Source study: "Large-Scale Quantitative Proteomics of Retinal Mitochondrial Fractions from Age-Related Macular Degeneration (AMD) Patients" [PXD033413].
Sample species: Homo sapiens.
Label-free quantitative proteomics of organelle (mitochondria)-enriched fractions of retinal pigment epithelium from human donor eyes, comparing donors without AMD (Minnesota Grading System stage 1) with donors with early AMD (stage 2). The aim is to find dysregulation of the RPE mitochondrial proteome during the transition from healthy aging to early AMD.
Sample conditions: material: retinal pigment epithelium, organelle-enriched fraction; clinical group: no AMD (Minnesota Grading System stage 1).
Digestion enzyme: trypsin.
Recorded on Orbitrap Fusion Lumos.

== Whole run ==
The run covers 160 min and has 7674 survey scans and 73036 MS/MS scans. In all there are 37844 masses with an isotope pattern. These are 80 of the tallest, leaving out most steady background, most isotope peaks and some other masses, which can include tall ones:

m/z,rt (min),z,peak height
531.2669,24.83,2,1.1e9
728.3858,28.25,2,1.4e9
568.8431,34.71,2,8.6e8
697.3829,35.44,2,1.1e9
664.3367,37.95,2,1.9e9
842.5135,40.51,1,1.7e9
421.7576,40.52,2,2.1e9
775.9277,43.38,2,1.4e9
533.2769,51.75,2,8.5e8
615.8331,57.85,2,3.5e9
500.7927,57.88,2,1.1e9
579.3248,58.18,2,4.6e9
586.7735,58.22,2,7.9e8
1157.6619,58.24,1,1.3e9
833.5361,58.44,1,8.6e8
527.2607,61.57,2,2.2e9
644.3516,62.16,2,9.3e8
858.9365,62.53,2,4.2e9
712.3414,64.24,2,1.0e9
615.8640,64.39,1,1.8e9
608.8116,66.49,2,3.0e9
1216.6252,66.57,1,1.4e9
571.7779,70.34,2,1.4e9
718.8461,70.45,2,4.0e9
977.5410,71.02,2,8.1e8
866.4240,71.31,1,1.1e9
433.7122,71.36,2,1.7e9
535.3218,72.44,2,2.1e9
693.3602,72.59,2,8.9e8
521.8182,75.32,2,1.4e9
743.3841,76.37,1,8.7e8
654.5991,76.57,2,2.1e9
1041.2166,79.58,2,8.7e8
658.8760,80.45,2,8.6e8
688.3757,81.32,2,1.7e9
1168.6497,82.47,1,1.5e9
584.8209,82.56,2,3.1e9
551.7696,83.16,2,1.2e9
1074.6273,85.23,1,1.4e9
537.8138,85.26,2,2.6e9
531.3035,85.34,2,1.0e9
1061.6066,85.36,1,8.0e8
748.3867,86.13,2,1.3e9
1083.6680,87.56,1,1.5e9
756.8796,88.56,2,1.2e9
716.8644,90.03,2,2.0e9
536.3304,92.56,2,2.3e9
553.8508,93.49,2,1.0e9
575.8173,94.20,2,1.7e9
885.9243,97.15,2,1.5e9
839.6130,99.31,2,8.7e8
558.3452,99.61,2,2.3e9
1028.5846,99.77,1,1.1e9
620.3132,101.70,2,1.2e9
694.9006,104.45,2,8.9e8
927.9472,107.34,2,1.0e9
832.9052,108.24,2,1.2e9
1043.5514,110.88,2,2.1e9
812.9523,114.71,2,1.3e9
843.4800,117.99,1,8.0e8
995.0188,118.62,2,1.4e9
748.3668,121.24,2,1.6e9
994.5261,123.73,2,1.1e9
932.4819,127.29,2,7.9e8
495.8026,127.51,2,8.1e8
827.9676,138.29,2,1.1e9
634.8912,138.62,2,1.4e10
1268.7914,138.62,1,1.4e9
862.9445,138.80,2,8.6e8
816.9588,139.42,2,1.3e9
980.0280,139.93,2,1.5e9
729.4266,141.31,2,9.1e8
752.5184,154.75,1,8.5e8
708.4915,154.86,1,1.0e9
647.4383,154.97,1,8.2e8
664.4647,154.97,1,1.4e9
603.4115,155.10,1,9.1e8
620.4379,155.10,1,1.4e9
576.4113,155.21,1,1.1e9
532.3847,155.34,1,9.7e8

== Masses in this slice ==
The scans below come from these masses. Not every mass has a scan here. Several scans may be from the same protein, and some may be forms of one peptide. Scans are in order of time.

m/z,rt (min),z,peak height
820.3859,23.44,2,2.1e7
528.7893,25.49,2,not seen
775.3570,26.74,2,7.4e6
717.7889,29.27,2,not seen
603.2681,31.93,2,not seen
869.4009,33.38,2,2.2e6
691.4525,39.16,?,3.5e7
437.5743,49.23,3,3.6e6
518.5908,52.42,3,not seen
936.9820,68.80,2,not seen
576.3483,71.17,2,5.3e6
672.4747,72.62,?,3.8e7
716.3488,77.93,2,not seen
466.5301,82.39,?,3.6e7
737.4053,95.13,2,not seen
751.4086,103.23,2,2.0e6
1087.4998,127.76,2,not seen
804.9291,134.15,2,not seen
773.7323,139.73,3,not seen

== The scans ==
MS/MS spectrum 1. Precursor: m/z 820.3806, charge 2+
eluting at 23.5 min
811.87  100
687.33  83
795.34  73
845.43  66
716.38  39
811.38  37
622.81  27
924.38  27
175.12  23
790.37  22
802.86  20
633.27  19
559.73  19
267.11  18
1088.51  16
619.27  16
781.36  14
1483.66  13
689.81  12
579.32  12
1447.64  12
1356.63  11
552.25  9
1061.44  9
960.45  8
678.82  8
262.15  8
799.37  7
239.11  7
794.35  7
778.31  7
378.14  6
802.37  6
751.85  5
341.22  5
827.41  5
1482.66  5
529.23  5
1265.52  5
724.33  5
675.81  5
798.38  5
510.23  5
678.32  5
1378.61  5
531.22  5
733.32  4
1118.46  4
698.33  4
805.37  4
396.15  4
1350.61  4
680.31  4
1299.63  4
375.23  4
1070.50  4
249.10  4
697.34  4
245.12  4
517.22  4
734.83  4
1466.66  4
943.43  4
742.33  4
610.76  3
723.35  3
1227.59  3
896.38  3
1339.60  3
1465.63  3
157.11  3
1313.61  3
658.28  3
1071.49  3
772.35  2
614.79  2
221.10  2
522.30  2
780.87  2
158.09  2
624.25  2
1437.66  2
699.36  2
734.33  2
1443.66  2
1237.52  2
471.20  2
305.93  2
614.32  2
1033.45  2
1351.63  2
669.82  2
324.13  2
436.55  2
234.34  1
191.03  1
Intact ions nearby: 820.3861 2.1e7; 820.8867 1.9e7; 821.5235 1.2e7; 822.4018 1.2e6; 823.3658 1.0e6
First choice: HEERQDEHGFISR [0.99]
Source protein: Alpha-crystallin B chain (CRYAB, P02511)
Assigned peaks: y1-H2O (157.11) | y1-NH3 (158.09) | y1 (175.12) | a2 (239.11) | y2-NH3 (245.12) | b2-H2O (249.10) | y2 (262.15) | b2 (267.11) | y3 (375.23) | b3-H2O (378.14) | b3 (396.15) | internal EHGF (471.20) | y4 (522.30) | internal ERQD (529.23) | b8²⁺ (531.22) | b4 (552.25) | b9²⁺ (559.73) | y5 (579.32) | y10²⁺ (622.81) | b10-H2O²⁺ (624.25) | b10²⁺ (633.27) | y11-H2O²⁺ (678.32) | y11-NH3²⁺ (678.82) | b5 (680.31) | y11²⁺ (687.33) | b11²⁺ (689.81) | y6-NH3 (699.36) | y6 (716.38) | b12²⁺ (733.32) | y12²⁺ (751.85) | b6-NH3 (778.31) | b6 (795.34) | precursor-H2O²⁺ (811.38) | precursor-NH3²⁺ (811.87) | y7-H2O (827.41) | y7 (845.43) | a7 (896.38) | b7 (924.38) | y8-NH3 (943.43) | y8 (960.45) | b8 (1061.44) | y9-H2O (1070.50) | y9-NH3 (1071.49) | y9 (1088.51) | b9 (1118.46) | b10 (1265.52) | a11 (1350.61) | y11-NH3 (1356.63) | b11 (1378.61) | b12-H2O (1447.64)

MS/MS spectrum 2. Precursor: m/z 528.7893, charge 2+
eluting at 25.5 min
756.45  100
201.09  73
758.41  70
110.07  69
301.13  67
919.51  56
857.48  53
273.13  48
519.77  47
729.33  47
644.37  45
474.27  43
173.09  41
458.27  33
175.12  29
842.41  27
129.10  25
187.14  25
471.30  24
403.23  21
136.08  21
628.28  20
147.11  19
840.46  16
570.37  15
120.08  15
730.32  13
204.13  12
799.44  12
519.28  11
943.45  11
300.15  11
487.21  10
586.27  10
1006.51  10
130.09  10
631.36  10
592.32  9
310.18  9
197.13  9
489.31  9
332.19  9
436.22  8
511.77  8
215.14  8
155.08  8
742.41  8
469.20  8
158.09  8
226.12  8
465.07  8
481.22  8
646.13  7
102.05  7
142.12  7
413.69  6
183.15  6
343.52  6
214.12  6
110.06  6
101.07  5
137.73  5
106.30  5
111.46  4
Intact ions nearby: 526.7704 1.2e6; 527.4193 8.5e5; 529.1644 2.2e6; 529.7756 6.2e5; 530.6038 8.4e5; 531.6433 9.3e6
First choice: HYWVPAKR [0.99]
Source protein: Acyl-coenzyme A thioesterase 8 (ACOT8, O14734)
Assigned peaks: H immonium (110.07) | Y immonium (136.08) | y1-NH3 (158.09) | y1 (175.12) | a2 (273.13) | b2 (301.13) | b3-H2O (469.20) | y4 (471.30) | b3 (487.21) | y5 (570.37) | b4 (586.27) | y6 (756.45) | y7 (919.51)

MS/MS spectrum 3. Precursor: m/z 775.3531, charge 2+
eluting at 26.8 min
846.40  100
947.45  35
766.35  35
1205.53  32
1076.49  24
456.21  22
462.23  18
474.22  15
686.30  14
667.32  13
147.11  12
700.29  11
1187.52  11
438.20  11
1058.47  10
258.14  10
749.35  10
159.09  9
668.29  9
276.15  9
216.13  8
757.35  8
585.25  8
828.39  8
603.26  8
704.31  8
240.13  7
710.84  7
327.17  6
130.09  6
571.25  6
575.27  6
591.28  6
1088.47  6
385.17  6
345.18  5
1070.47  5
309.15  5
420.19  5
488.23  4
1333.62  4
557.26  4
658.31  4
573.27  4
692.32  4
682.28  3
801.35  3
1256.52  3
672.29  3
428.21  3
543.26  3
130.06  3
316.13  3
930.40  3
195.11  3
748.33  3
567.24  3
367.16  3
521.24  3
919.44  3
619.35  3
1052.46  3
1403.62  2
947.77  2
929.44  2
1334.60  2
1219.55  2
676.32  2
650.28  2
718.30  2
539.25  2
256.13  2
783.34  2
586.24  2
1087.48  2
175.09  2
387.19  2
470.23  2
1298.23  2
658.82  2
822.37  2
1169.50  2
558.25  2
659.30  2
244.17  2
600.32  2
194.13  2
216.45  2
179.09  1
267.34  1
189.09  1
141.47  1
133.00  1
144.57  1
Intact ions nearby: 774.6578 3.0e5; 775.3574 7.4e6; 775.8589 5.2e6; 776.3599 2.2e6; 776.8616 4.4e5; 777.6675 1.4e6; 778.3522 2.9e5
First choice: ESKEETPGTEWEK [0.99]
Source protein: Clathrin light chain B (CLTB, P09497)
Assigned peaks: y1-NH3 (130.09) | y1 (147.11) | W immonium (159.09) | a2 (189.09) | internal SK (216.13) | internal TPG (256.13) | y2-H2O (258.14) | y2 (276.15) | internal EW (316.13) | b3-H2O (327.17) | b3 (345.18) | internal ETPG (385.17) | internal KEE (387.19) | b4-H2O (456.21) | y3 (462.23) | b4 (474.22) | internal KEET (488.23) | internal PGTEW (571.25) | y4-H2O (573.27) | a5 (575.27) | b5-H2O (585.25) | y4 (591.28) | b5 (603.26) | y11-H2O²⁺ (658.31) | y11²⁺ (667.32) | a6 (676.32) | b6-H2O (686.30) | y5 (692.32) | internal PGTEWE (700.29) | b6 (704.31) | y12²⁺ (710.84) | y6 (749.35) | precursor-H2O²⁺ (766.35) | y7-H2O (828.39) | y7 (846.40) | y8-H2O (929.44) | y8 (947.45) | y9-H2O (1058.47) | b10-H2O (1070.47) | y9 (1076.49) | b10 (1088.47) | y10-H2O (1187.52) | y10 (1205.53) | y11 (1333.62)

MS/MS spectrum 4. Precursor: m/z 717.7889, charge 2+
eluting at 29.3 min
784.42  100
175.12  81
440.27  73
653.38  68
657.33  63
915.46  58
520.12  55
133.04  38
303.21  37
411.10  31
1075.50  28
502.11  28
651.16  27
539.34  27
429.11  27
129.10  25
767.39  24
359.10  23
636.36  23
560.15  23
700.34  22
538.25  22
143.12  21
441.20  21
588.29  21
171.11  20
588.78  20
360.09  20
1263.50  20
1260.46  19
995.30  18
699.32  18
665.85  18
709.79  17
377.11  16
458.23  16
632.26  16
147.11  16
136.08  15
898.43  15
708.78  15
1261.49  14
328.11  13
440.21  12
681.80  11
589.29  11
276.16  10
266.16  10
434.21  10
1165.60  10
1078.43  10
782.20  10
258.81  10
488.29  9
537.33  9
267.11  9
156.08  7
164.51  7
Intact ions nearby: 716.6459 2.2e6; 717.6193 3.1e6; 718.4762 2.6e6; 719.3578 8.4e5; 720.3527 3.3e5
First choice: C[+39.9949]DTC[+57.0215]MMNVHKR [0.75]
Source protein: Protein kinase C beta type (PRKCB, P05771), if the peptide is right
Assigned peaks: C(cam) immonium (133.04) | y1 (175.12) | internal HK (266.16) | y2 (303.21) | internal DTC[+57.0215]-H2O (359.10) | b3 (360.09) | internal DTC[+57.0215] (377.11) | y3 (440.27) | y7²⁺ (458.23) | b4-H2O (502.11) | b4 (520.12) | y8²⁺ (538.25) | y4 (539.34) | y9²⁺ (588.78) | y5-NH3 (636.36) | b5 (651.16) | y5 (653.38) | precursor-H2O²⁺ (708.78) | y6-NH3 (767.39) | b6 (782.20) | y6 (784.42) | y7-NH3 (898.43) | y7 (915.46) | b8 (995.30) | y8 (1075.50) | b10 (1260.46)

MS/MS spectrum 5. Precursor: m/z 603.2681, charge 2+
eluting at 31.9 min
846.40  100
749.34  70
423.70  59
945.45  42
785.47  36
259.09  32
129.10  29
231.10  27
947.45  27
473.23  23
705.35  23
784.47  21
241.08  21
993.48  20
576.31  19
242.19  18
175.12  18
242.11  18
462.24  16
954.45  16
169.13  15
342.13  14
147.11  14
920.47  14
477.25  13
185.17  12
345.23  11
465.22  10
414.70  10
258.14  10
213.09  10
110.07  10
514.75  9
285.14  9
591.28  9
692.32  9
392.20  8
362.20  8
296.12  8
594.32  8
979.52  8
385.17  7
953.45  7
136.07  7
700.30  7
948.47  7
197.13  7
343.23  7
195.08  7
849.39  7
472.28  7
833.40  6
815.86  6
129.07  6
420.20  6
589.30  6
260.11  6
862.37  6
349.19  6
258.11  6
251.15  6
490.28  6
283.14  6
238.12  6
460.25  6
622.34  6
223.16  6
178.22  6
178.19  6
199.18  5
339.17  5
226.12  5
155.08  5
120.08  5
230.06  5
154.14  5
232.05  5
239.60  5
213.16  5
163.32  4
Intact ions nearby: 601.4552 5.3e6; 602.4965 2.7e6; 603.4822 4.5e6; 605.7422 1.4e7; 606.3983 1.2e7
Relative to scan 3, the neutral mass is about 344.17 Da lighter. The peaks in common include scan 3's y1, y3, y4, y5, y6, y7 and y8. Moved by the same mass: scan 3's b5 to 259.09 (b2 here).
First choice: EETPGTEWEK [0.99]
Source protein: Clathrin light chain B (CLTB, P09497)
Assigned peaks: y1-H2O (129.10) | y1 (147.11) | a2 (231.10) | b2-H2O (241.08) | y2-H2O (258.14) | b2 (259.09) | b3-H2O (342.13) | internal ETPG (385.17) | y7-H2O²⁺ (414.70) | y7²⁺ (423.70) | y3 (462.24) | y8-H2O²⁺ (465.22) | y4 (591.28) | y5 (692.32) | internal PGTEWE (700.30) | y6 (749.34) | y7 (846.40) | y8 (947.45)

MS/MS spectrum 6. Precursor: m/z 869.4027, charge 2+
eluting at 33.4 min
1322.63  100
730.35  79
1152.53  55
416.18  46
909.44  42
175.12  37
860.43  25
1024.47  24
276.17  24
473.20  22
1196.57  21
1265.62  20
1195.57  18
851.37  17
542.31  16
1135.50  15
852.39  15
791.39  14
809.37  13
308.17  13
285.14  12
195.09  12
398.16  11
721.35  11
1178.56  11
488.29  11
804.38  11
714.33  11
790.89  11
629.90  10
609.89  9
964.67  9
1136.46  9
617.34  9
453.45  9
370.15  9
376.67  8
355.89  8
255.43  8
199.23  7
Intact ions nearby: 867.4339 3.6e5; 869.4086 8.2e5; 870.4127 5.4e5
First choice: MFHGIQDYEENKAR [0.99]
Source protein: Phytanoyl-CoA dioxygenase, peroxisomal (PHYH, O14832)
Assigned peaks: y1 (175.12) | internal HG (195.09) | internal FH (285.14) | internal HGI (308.17) | b3-H2O (398.16) | b3 (416.18) | b4 (473.20) | y4 (488.29) | y5 (617.34) | y12-H2O²⁺ (721.35) | y12²⁺ (730.35) | y7 (909.44) | y8 (1024.47) | y9-NH3 (1135.50) | y9 (1152.53) | y10 (1265.62) | y11 (1322.63)

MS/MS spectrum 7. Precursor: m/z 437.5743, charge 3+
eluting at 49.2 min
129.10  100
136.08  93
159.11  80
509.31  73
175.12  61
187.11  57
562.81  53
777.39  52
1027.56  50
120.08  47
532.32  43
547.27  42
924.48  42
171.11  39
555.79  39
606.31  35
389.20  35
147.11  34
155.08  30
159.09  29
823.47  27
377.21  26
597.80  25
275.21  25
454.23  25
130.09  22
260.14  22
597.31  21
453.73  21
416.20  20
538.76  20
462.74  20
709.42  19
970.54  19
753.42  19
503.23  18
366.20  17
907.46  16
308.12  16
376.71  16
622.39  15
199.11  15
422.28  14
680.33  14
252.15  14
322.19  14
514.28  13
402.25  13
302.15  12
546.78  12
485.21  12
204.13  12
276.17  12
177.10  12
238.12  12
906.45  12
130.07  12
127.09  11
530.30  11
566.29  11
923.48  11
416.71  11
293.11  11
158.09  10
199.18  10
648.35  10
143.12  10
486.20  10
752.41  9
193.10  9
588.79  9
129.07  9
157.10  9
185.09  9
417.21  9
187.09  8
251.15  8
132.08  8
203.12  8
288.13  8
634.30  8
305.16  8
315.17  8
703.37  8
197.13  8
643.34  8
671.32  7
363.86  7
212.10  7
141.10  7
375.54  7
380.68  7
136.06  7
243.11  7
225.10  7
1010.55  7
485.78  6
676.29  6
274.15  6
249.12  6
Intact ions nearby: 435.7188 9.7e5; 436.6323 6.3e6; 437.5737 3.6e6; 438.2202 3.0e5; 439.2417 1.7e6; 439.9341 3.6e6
First choice: VSPGFNSLSFKK [0.99]
Source protein: TLC domain-containing protein 4 (TLCD4, Q96MV1)
Assigned peaks: F immonium (120.08) | y1-H2O (129.10) | y1-NH3 (130.09) | y1 (147.11) | a2 (159.11) | b2 (187.11) | y2 (275.21) | internal PGF (302.15) | y10³⁺ (375.54) | internal PGFN (416.20) | y3 (422.28) | y8²⁺ (485.78) | internal PGFNS (503.23) | y4 (509.31) | y9²⁺ (514.28) | y10²⁺ (562.81) | y5 (622.39) | b7-H2O (671.32) | y6 (709.42) | y7 (823.47) | y8 (970.54) | y9 (1027.56)

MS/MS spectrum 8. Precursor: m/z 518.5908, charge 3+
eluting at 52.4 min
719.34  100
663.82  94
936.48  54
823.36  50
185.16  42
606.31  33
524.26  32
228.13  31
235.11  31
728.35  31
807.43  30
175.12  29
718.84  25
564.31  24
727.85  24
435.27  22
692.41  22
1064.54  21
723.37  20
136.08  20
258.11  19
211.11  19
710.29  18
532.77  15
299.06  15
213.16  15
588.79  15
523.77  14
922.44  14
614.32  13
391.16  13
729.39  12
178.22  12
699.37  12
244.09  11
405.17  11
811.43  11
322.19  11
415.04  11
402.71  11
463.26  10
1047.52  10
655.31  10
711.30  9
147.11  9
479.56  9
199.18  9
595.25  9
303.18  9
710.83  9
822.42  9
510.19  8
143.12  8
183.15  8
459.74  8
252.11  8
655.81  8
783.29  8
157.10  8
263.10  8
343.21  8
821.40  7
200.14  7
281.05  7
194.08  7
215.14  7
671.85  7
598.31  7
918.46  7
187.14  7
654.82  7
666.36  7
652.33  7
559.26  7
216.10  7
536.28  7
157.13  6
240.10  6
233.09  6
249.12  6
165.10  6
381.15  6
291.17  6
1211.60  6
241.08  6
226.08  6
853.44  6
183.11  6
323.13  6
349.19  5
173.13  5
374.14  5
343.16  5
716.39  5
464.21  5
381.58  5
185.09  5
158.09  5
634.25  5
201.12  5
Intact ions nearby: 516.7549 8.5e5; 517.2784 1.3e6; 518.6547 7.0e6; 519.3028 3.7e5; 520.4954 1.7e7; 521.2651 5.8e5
First choice: VQDFQEDKELFR [0.99]
Source protein: Phytanoyl-CoA dioxygenase, peroxisomal (PHYH, O14832)
Assigned peaks: y1-NH3 (158.09) | y1 (175.12) | a2 (200.14) | b2-NH3 (211.11) | internal QD-CO (216.10) | b2 (228.13) | internal DF-CO (235.11) | internal QE-H2O (240.10) | internal QD (244.09) | internal QE (258.11) | internal DF (263.10) | y2 (322.19) | b3 (343.16) | internal QDF (391.16) | internal FQE (405.17) | y3 (435.27) | y7-H2O²⁺ (459.74) | y8-H2O²⁺ (523.77) | y8-NH3²⁺ (524.26) | y8²⁺ (532.77) | y4 (564.31) | y9²⁺ (606.31) | y10-H2O²⁺ (654.82) | y10²⁺ (663.82) | y5 (692.41) | y11-H2O²⁺ (718.84) | y11-NH3²⁺ (719.34) | y11²⁺ (727.85) | y11²⁺ iso1 (728.35) | y6 (807.43) | y7-H2O (918.46) | y7 (936.48) | y8-NH3 (1047.52) | y8 (1064.54) | y9 (1211.60)

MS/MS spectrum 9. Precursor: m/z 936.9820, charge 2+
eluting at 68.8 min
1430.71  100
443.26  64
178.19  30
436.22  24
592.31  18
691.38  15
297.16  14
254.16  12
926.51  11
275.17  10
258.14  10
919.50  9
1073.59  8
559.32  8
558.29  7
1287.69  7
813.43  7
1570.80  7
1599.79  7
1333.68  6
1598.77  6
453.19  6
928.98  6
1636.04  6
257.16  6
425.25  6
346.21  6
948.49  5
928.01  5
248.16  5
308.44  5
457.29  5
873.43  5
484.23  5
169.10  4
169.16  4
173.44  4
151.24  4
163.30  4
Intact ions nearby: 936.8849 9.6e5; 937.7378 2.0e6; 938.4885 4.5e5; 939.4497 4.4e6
First choice: PRPEYVAIFGNADPAQK [0.99]
Source protein: Tectonic-3 (TCTN3, Q6NUS6)
Assigned peaks: internal PA (169.10) | b2 (254.16) | y2-H2O (257.16) | y2-NH3 (258.14) | y2 (275.17) | internal PAQ (297.16) | y3 (346.21) | y4-H2O (425.25) | y4 (443.26) | y5 (558.29) | b7 (813.43) | b8 (926.51) | b9 (1073.59) | b13 (1430.71)

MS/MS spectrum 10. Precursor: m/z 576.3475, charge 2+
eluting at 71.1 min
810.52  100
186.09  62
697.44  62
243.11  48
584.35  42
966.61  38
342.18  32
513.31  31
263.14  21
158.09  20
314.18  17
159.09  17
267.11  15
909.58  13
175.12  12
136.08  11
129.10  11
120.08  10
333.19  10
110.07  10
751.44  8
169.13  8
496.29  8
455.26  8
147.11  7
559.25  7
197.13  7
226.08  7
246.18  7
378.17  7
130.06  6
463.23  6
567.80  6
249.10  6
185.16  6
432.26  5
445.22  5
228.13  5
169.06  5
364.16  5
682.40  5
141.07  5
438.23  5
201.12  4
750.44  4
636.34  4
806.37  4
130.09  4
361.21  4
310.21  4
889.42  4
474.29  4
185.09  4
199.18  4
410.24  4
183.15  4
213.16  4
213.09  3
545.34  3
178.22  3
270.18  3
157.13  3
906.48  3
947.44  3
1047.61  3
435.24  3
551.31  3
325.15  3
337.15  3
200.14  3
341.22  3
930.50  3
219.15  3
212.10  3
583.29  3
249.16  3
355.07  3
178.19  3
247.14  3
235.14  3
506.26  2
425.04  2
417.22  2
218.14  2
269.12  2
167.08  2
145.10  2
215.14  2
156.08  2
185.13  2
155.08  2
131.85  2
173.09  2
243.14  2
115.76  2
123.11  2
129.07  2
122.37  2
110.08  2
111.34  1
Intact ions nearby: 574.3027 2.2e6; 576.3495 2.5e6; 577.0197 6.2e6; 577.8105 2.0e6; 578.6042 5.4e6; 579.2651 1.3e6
First choice: NAGVILAPLQR [0.99]
Source protein: Nicotinamide/nicotinic acid mononucleotide adenylyltransferase 1 (NMNAT1, Q9HAN9)
Assigned peaks: internal AG (129.07) | internal LA-CO (157.13) | a2 (158.09) | b2-NH3 (169.06) | y1 (175.12) | internal LA (185.13) | internal VI-CO (185.16) | b2 (186.09) | internal VI (213.16) | b3-NH3 (226.08) | internal AGV (228.13) | b3 (243.11) | internal GVI (270.18) | a4 (314.18) | b4-NH3 (325.15) | internal AGVI (341.22) | b4 (342.18) | internal APLQ (410.24) | b5-NH3 (438.23) | b5 (455.26) | y4-NH3 (496.29) | y4 (513.31) | b6-NH3 (551.31) | y5 (584.35) | y6 (697.44) | y7 (810.52) | y8 (909.58) | y9 (966.61)

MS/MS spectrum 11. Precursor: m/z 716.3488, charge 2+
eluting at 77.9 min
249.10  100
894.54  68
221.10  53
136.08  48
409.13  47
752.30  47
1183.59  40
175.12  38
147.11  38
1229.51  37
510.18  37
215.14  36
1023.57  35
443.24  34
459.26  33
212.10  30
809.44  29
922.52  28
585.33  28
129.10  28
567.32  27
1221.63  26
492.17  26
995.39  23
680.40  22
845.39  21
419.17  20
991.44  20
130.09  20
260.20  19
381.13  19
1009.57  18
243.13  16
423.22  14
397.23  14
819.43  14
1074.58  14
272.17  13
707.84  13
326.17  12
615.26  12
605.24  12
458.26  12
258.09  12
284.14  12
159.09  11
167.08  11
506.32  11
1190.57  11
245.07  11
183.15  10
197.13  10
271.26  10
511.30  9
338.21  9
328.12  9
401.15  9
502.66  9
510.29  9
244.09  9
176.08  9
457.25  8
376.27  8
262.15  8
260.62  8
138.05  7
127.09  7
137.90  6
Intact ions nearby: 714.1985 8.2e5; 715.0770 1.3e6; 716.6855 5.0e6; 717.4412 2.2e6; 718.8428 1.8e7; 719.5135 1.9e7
First choice: [-17.0265]-QHC[+57.0215]TLELGSYIK [0.99]
Source protein: CTD nuclear envelope phosphatase 1 (CTDNEP1, O95476)
Assigned peaks: y1-H2O (129.10) | y1-NH3 (130.09) | Y immonium (136.08) | y1 (147.11) | internal TL-H2O (197.13) | internal TL (215.14) | a2 (221.10) | internal LE (243.13) | b2 (249.10) | y2 (260.20) | a3 (381.13) | b3 (409.13) | b4-H2O (492.17) | b4 (510.18) | y4 (510.29) | y5 (567.32) | b5-H2O (605.24) | y6 (680.40) | precursor-NH3²⁺ (707.84) | b6 (752.30) | y7 (809.44) | y8 (922.52) | y9 (1023.57) | y10 (1183.59)

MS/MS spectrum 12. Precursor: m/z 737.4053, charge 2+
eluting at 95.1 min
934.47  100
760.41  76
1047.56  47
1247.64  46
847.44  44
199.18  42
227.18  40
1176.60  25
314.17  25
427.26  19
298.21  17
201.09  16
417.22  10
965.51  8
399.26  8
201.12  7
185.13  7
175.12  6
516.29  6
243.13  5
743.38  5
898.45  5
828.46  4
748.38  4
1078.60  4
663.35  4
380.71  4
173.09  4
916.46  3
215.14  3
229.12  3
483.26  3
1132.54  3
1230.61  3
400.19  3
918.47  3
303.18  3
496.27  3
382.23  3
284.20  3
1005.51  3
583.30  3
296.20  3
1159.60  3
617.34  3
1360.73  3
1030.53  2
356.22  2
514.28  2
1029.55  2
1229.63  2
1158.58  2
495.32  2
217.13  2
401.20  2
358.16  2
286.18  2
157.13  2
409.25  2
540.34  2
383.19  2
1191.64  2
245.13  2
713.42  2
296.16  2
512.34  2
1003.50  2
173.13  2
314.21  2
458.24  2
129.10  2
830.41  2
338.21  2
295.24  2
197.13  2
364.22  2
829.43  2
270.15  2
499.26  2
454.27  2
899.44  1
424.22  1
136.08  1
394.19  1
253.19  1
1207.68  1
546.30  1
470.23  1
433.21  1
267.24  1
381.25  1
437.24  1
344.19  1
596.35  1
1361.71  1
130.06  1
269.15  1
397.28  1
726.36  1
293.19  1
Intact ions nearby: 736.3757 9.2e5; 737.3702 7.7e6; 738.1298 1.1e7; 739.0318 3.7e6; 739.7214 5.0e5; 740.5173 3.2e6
First choice: LLAELSSPFVNQR [0.99]
Source protein: TLC domain-containing protein 4 (TLCD4, Q96MV1)
Assigned peaks: internal LA-CO (157.13) | internal AE-CO (173.09) | internal LS-CO (173.13) | y1 (175.12) | internal LA (185.13) | a2 (199.18) | internal AE (201.09) | internal LS (201.12) | internal EL-CO (215.14) | internal PF-CO (217.13) | b2 (227.18) | internal EL (243.13) | internal PF (245.13) | internal LAE-H2O (296.16) | b3 (298.21) | y2 (303.18) | internal LAE (314.17) | internal PFV (344.19) | y6²⁺ (380.71) | a4 (399.26) | y3-NH3 (400.19) | internal AELS (401.20) | b4-H2O (409.25) | y3 (417.22) | y7²⁺ (424.22) | b4 (427.26) | internal PFVN (458.24) | y4-NH3 (499.26) | a5 (512.34) | y4 (516.29) | b5 (540.34) | y5 (663.35) | y6-NH3 (743.38) | y6 (760.41) | y7-H2O (829.43) | y7-NH3 (830.41) | y7 (847.44) | y8-H2O (916.46) | y8 (934.47) | y9-H2O (1029.55) | y9-NH3 (1030.53) | y9 (1047.56) | y10-H2O (1158.58) | y10 (1176.60) | y11-H2O (1229.63) | y11-NH3 (1230.61) | y11 (1247.64) | y12 (1360.73)

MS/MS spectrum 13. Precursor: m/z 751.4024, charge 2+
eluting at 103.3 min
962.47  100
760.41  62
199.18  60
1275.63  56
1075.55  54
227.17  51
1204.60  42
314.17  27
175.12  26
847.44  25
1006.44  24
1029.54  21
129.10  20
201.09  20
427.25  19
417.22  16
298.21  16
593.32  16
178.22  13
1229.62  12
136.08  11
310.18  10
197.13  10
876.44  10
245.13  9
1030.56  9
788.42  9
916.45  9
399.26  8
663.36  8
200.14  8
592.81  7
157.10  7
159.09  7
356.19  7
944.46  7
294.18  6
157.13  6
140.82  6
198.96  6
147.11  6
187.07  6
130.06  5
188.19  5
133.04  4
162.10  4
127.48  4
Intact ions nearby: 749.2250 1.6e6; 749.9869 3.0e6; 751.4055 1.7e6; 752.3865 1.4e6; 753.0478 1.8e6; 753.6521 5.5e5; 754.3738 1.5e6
Relative to scan 12, this peptide measures about 27.99 Da heavier. Shared peaks include that scan's b2, b3, b4, y1, y3, y5, y6 and y7. Shifted by that mass: scan 12's y8 to 962.47, y9 to 1075.55, y10 to 1204.60, y11 to 1275.63.
First choice: LLAELS[+27.9949]SPFVNQR [0.90]
Source protein: TLC domain-containing protein 4 (TLCD4, Q96MV1)
Assigned peaks: y1 (175.12) | a2 (199.18) | internal AE (201.09) | b2 (227.17) | internal PF (245.13) | b3 (298.21) | internal LAE (314.17) | a4 (399.26) | y3 (417.22) | b4 (427.25) | y5 (663.36) | y6 (760.41) | y7 (847.44) | y8-H2O (944.46) | y8 (962.47) | y9 (1075.55) | y10 (1204.60) | y11 (1275.63)

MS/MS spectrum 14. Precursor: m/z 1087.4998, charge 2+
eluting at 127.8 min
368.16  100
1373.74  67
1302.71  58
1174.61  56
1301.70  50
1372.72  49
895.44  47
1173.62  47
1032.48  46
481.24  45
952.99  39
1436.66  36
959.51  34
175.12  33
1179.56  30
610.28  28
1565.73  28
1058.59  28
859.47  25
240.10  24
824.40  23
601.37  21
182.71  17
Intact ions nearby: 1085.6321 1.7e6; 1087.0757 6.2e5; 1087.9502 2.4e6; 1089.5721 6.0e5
First choice: [-17.0265]-QQQLEQEQFHAFEEMIR [0.99]
Source protein: STAM-binding protein (STAMBP, O95630)
Assigned peaks: y1 (175.12) | b2 (240.10) | b3 (368.16) | b4 (481.24) | b5 (610.28) | y6 (824.40) | y7 (895.44) | y8 (1032.48) | y9 (1179.56) | y11 (1436.66)

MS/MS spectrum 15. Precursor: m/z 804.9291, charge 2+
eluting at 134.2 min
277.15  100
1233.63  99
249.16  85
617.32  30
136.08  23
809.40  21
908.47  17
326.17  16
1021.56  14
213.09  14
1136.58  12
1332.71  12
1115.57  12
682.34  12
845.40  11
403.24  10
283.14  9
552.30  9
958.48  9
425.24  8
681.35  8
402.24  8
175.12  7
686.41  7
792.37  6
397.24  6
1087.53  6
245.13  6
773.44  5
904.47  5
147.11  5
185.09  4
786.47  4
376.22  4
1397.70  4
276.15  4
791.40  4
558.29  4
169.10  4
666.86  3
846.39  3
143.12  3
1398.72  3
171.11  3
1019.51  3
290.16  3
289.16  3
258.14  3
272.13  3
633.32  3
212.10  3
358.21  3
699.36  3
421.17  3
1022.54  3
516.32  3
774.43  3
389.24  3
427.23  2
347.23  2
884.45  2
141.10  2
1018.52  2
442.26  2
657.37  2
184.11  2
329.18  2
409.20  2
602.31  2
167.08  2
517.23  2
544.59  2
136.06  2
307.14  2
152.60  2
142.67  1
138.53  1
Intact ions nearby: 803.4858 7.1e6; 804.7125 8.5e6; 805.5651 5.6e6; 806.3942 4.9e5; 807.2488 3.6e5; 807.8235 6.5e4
First choice: YLVPDLVQEYIEK [0.99]
Source protein: Nicotinamide/nicotinic acid mononucleotide adenylyltransferase 1 (NMNAT1, Q9HAN9)
Assigned peaks: Y immonium (136.08) | y1 (147.11) | internal PD-CO (185.09) | internal PD (213.09) | a2 (249.16) | y2-H2O (258.14) | y2 (276.15) | b2 (277.15) | internal PDL (326.17) | b3-H2O (358.21) | b3 (376.22) | y3 (389.24) | internal QEY (421.17) | internal LVPD (425.24) | y4 (552.30) | y10²⁺ (617.32) | y11²⁺ (666.86) | y5 (681.35) | internal PDLVQE (682.34) | y6-H2O (791.40) | y6-NH3 (792.37) | y6 (809.40) | y7 (908.47) | y8 (1021.56) | y9 (1136.58) | y10 (1233.63) | y11 (1332.71)
Looks chimeric with: AVASLNTPFIPANPNMSPLESIK, 3+, precursor 804.42. Ions: b2 (171.11) | b4 (329.18) | y3 (347.23) | b5 (442.26) | y6 (686.41) | y7 (773.44) | y9 (1018.52) | y10 (1115.57) | y13 (1397.70)

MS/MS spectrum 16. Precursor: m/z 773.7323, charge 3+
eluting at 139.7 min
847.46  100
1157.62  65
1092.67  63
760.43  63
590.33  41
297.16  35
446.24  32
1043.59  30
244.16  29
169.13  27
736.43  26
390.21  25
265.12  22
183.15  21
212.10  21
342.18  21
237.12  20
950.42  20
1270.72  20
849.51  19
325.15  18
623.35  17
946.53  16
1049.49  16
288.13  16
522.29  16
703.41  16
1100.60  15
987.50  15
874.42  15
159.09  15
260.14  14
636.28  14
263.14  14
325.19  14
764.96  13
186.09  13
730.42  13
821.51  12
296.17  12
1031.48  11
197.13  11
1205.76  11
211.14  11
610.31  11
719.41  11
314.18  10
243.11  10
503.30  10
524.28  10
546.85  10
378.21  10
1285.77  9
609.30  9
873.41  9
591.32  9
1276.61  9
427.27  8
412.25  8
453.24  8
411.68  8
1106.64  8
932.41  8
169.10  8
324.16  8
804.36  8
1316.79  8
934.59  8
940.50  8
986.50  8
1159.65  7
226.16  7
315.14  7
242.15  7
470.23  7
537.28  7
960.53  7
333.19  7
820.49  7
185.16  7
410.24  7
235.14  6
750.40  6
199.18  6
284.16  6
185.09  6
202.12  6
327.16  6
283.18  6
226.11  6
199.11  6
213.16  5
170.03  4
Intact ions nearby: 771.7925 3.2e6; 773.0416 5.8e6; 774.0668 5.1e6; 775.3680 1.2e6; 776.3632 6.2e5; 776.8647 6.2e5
First choice: TWGQYWQVLGGPVSGLSIGTGR [0.99]
Source protein: Melanocyte protein PMEL (PMEL, P40967)
Assigned peaks: W immonium (159.09) | internal GGP (212.10) | a2 (260.14) | internal PVS (284.16) | b2 (288.13) | internal LGGP (325.19) | y3 (333.19) | y4 (390.21) | y5 (503.30) | y11²⁺ (522.29) | y6 (590.33) | b5 (636.28) | y7 (703.41) | y8 (760.43) | y9 (847.46) | b7-H2O (932.41) | y10 (946.53) | b7 (950.42) | b8-H2O (1031.48) | y11 (1043.59) | b8 (1049.49) | y12 (1100.60) | y13 (1157.62) | y14 (1270.72) | b11 (1276.61)

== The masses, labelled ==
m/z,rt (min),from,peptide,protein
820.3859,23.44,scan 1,HEERQDEHGFISR,CRYAB
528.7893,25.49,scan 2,HYWVPAKR,ACOT8
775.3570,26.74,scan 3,ESKEETPGTEWEK,CLTB
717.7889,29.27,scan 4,C[+39.9949]DTC[+57.0215]MMNVHKR (uncertain),"PRKCB, if the peptide is right"
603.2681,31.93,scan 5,EETPGTEWEK,CLTB
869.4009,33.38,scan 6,MFHGIQDYEENKAR,PHYH
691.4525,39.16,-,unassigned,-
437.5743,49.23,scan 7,VSPGFNSLSFKK,TLCD4
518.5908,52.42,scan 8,VQDFQEDKELFR,PHYH
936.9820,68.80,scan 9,PRPEYVAIFGNADPAQK,TCTN3
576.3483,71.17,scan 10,NAGVILAPLQR,NMNAT1
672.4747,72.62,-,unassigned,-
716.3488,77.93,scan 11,[-17.0265]-QHC[+57.0215]TLELGSYIK,CTDNEP1
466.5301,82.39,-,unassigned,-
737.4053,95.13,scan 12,LLAELSSPFVNQR,TLCD4
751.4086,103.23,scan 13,LLAELS[+27.9949]SPFVNQR,TLCD4
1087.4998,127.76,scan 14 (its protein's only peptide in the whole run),[-17.0265]-QQQLEQEQFHAFEEMIR,STAMBP (rests on one peptide)
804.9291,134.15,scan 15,YLVPDLVQEYIEK,NMNAT1
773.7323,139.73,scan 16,TWGQYWQVLGGPVSGLSIGTGR,PMEL

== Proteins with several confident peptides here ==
- Scans 3 and 5: 2 peptides of Clathrin light chain B (CLTB, P09497). These scans cover residues 182-194 of its 229 residues.
- Scans 6 and 8: 2 peptides of Phytanoyl-CoA dioxygenase, peroxisomal (PHYH, O14832). These scans cover residues 121-132 and 232-245 of its 338 residues.
- Scans 7, 12 and 13: 2 peptides of TLC domain-containing protein 4 (TLCD4, Q96MV1). These scans cover residues 34-45 and 146-158 of its 263 residues.
- Scans 10 and 15: 2 peptides of Nicotinamide/nicotinic acid mononucleotide adenylyltransferase 1 (NMNAT1, Q9HAN9). These scans cover residues 238-250 and 262-272 of its 279 residues.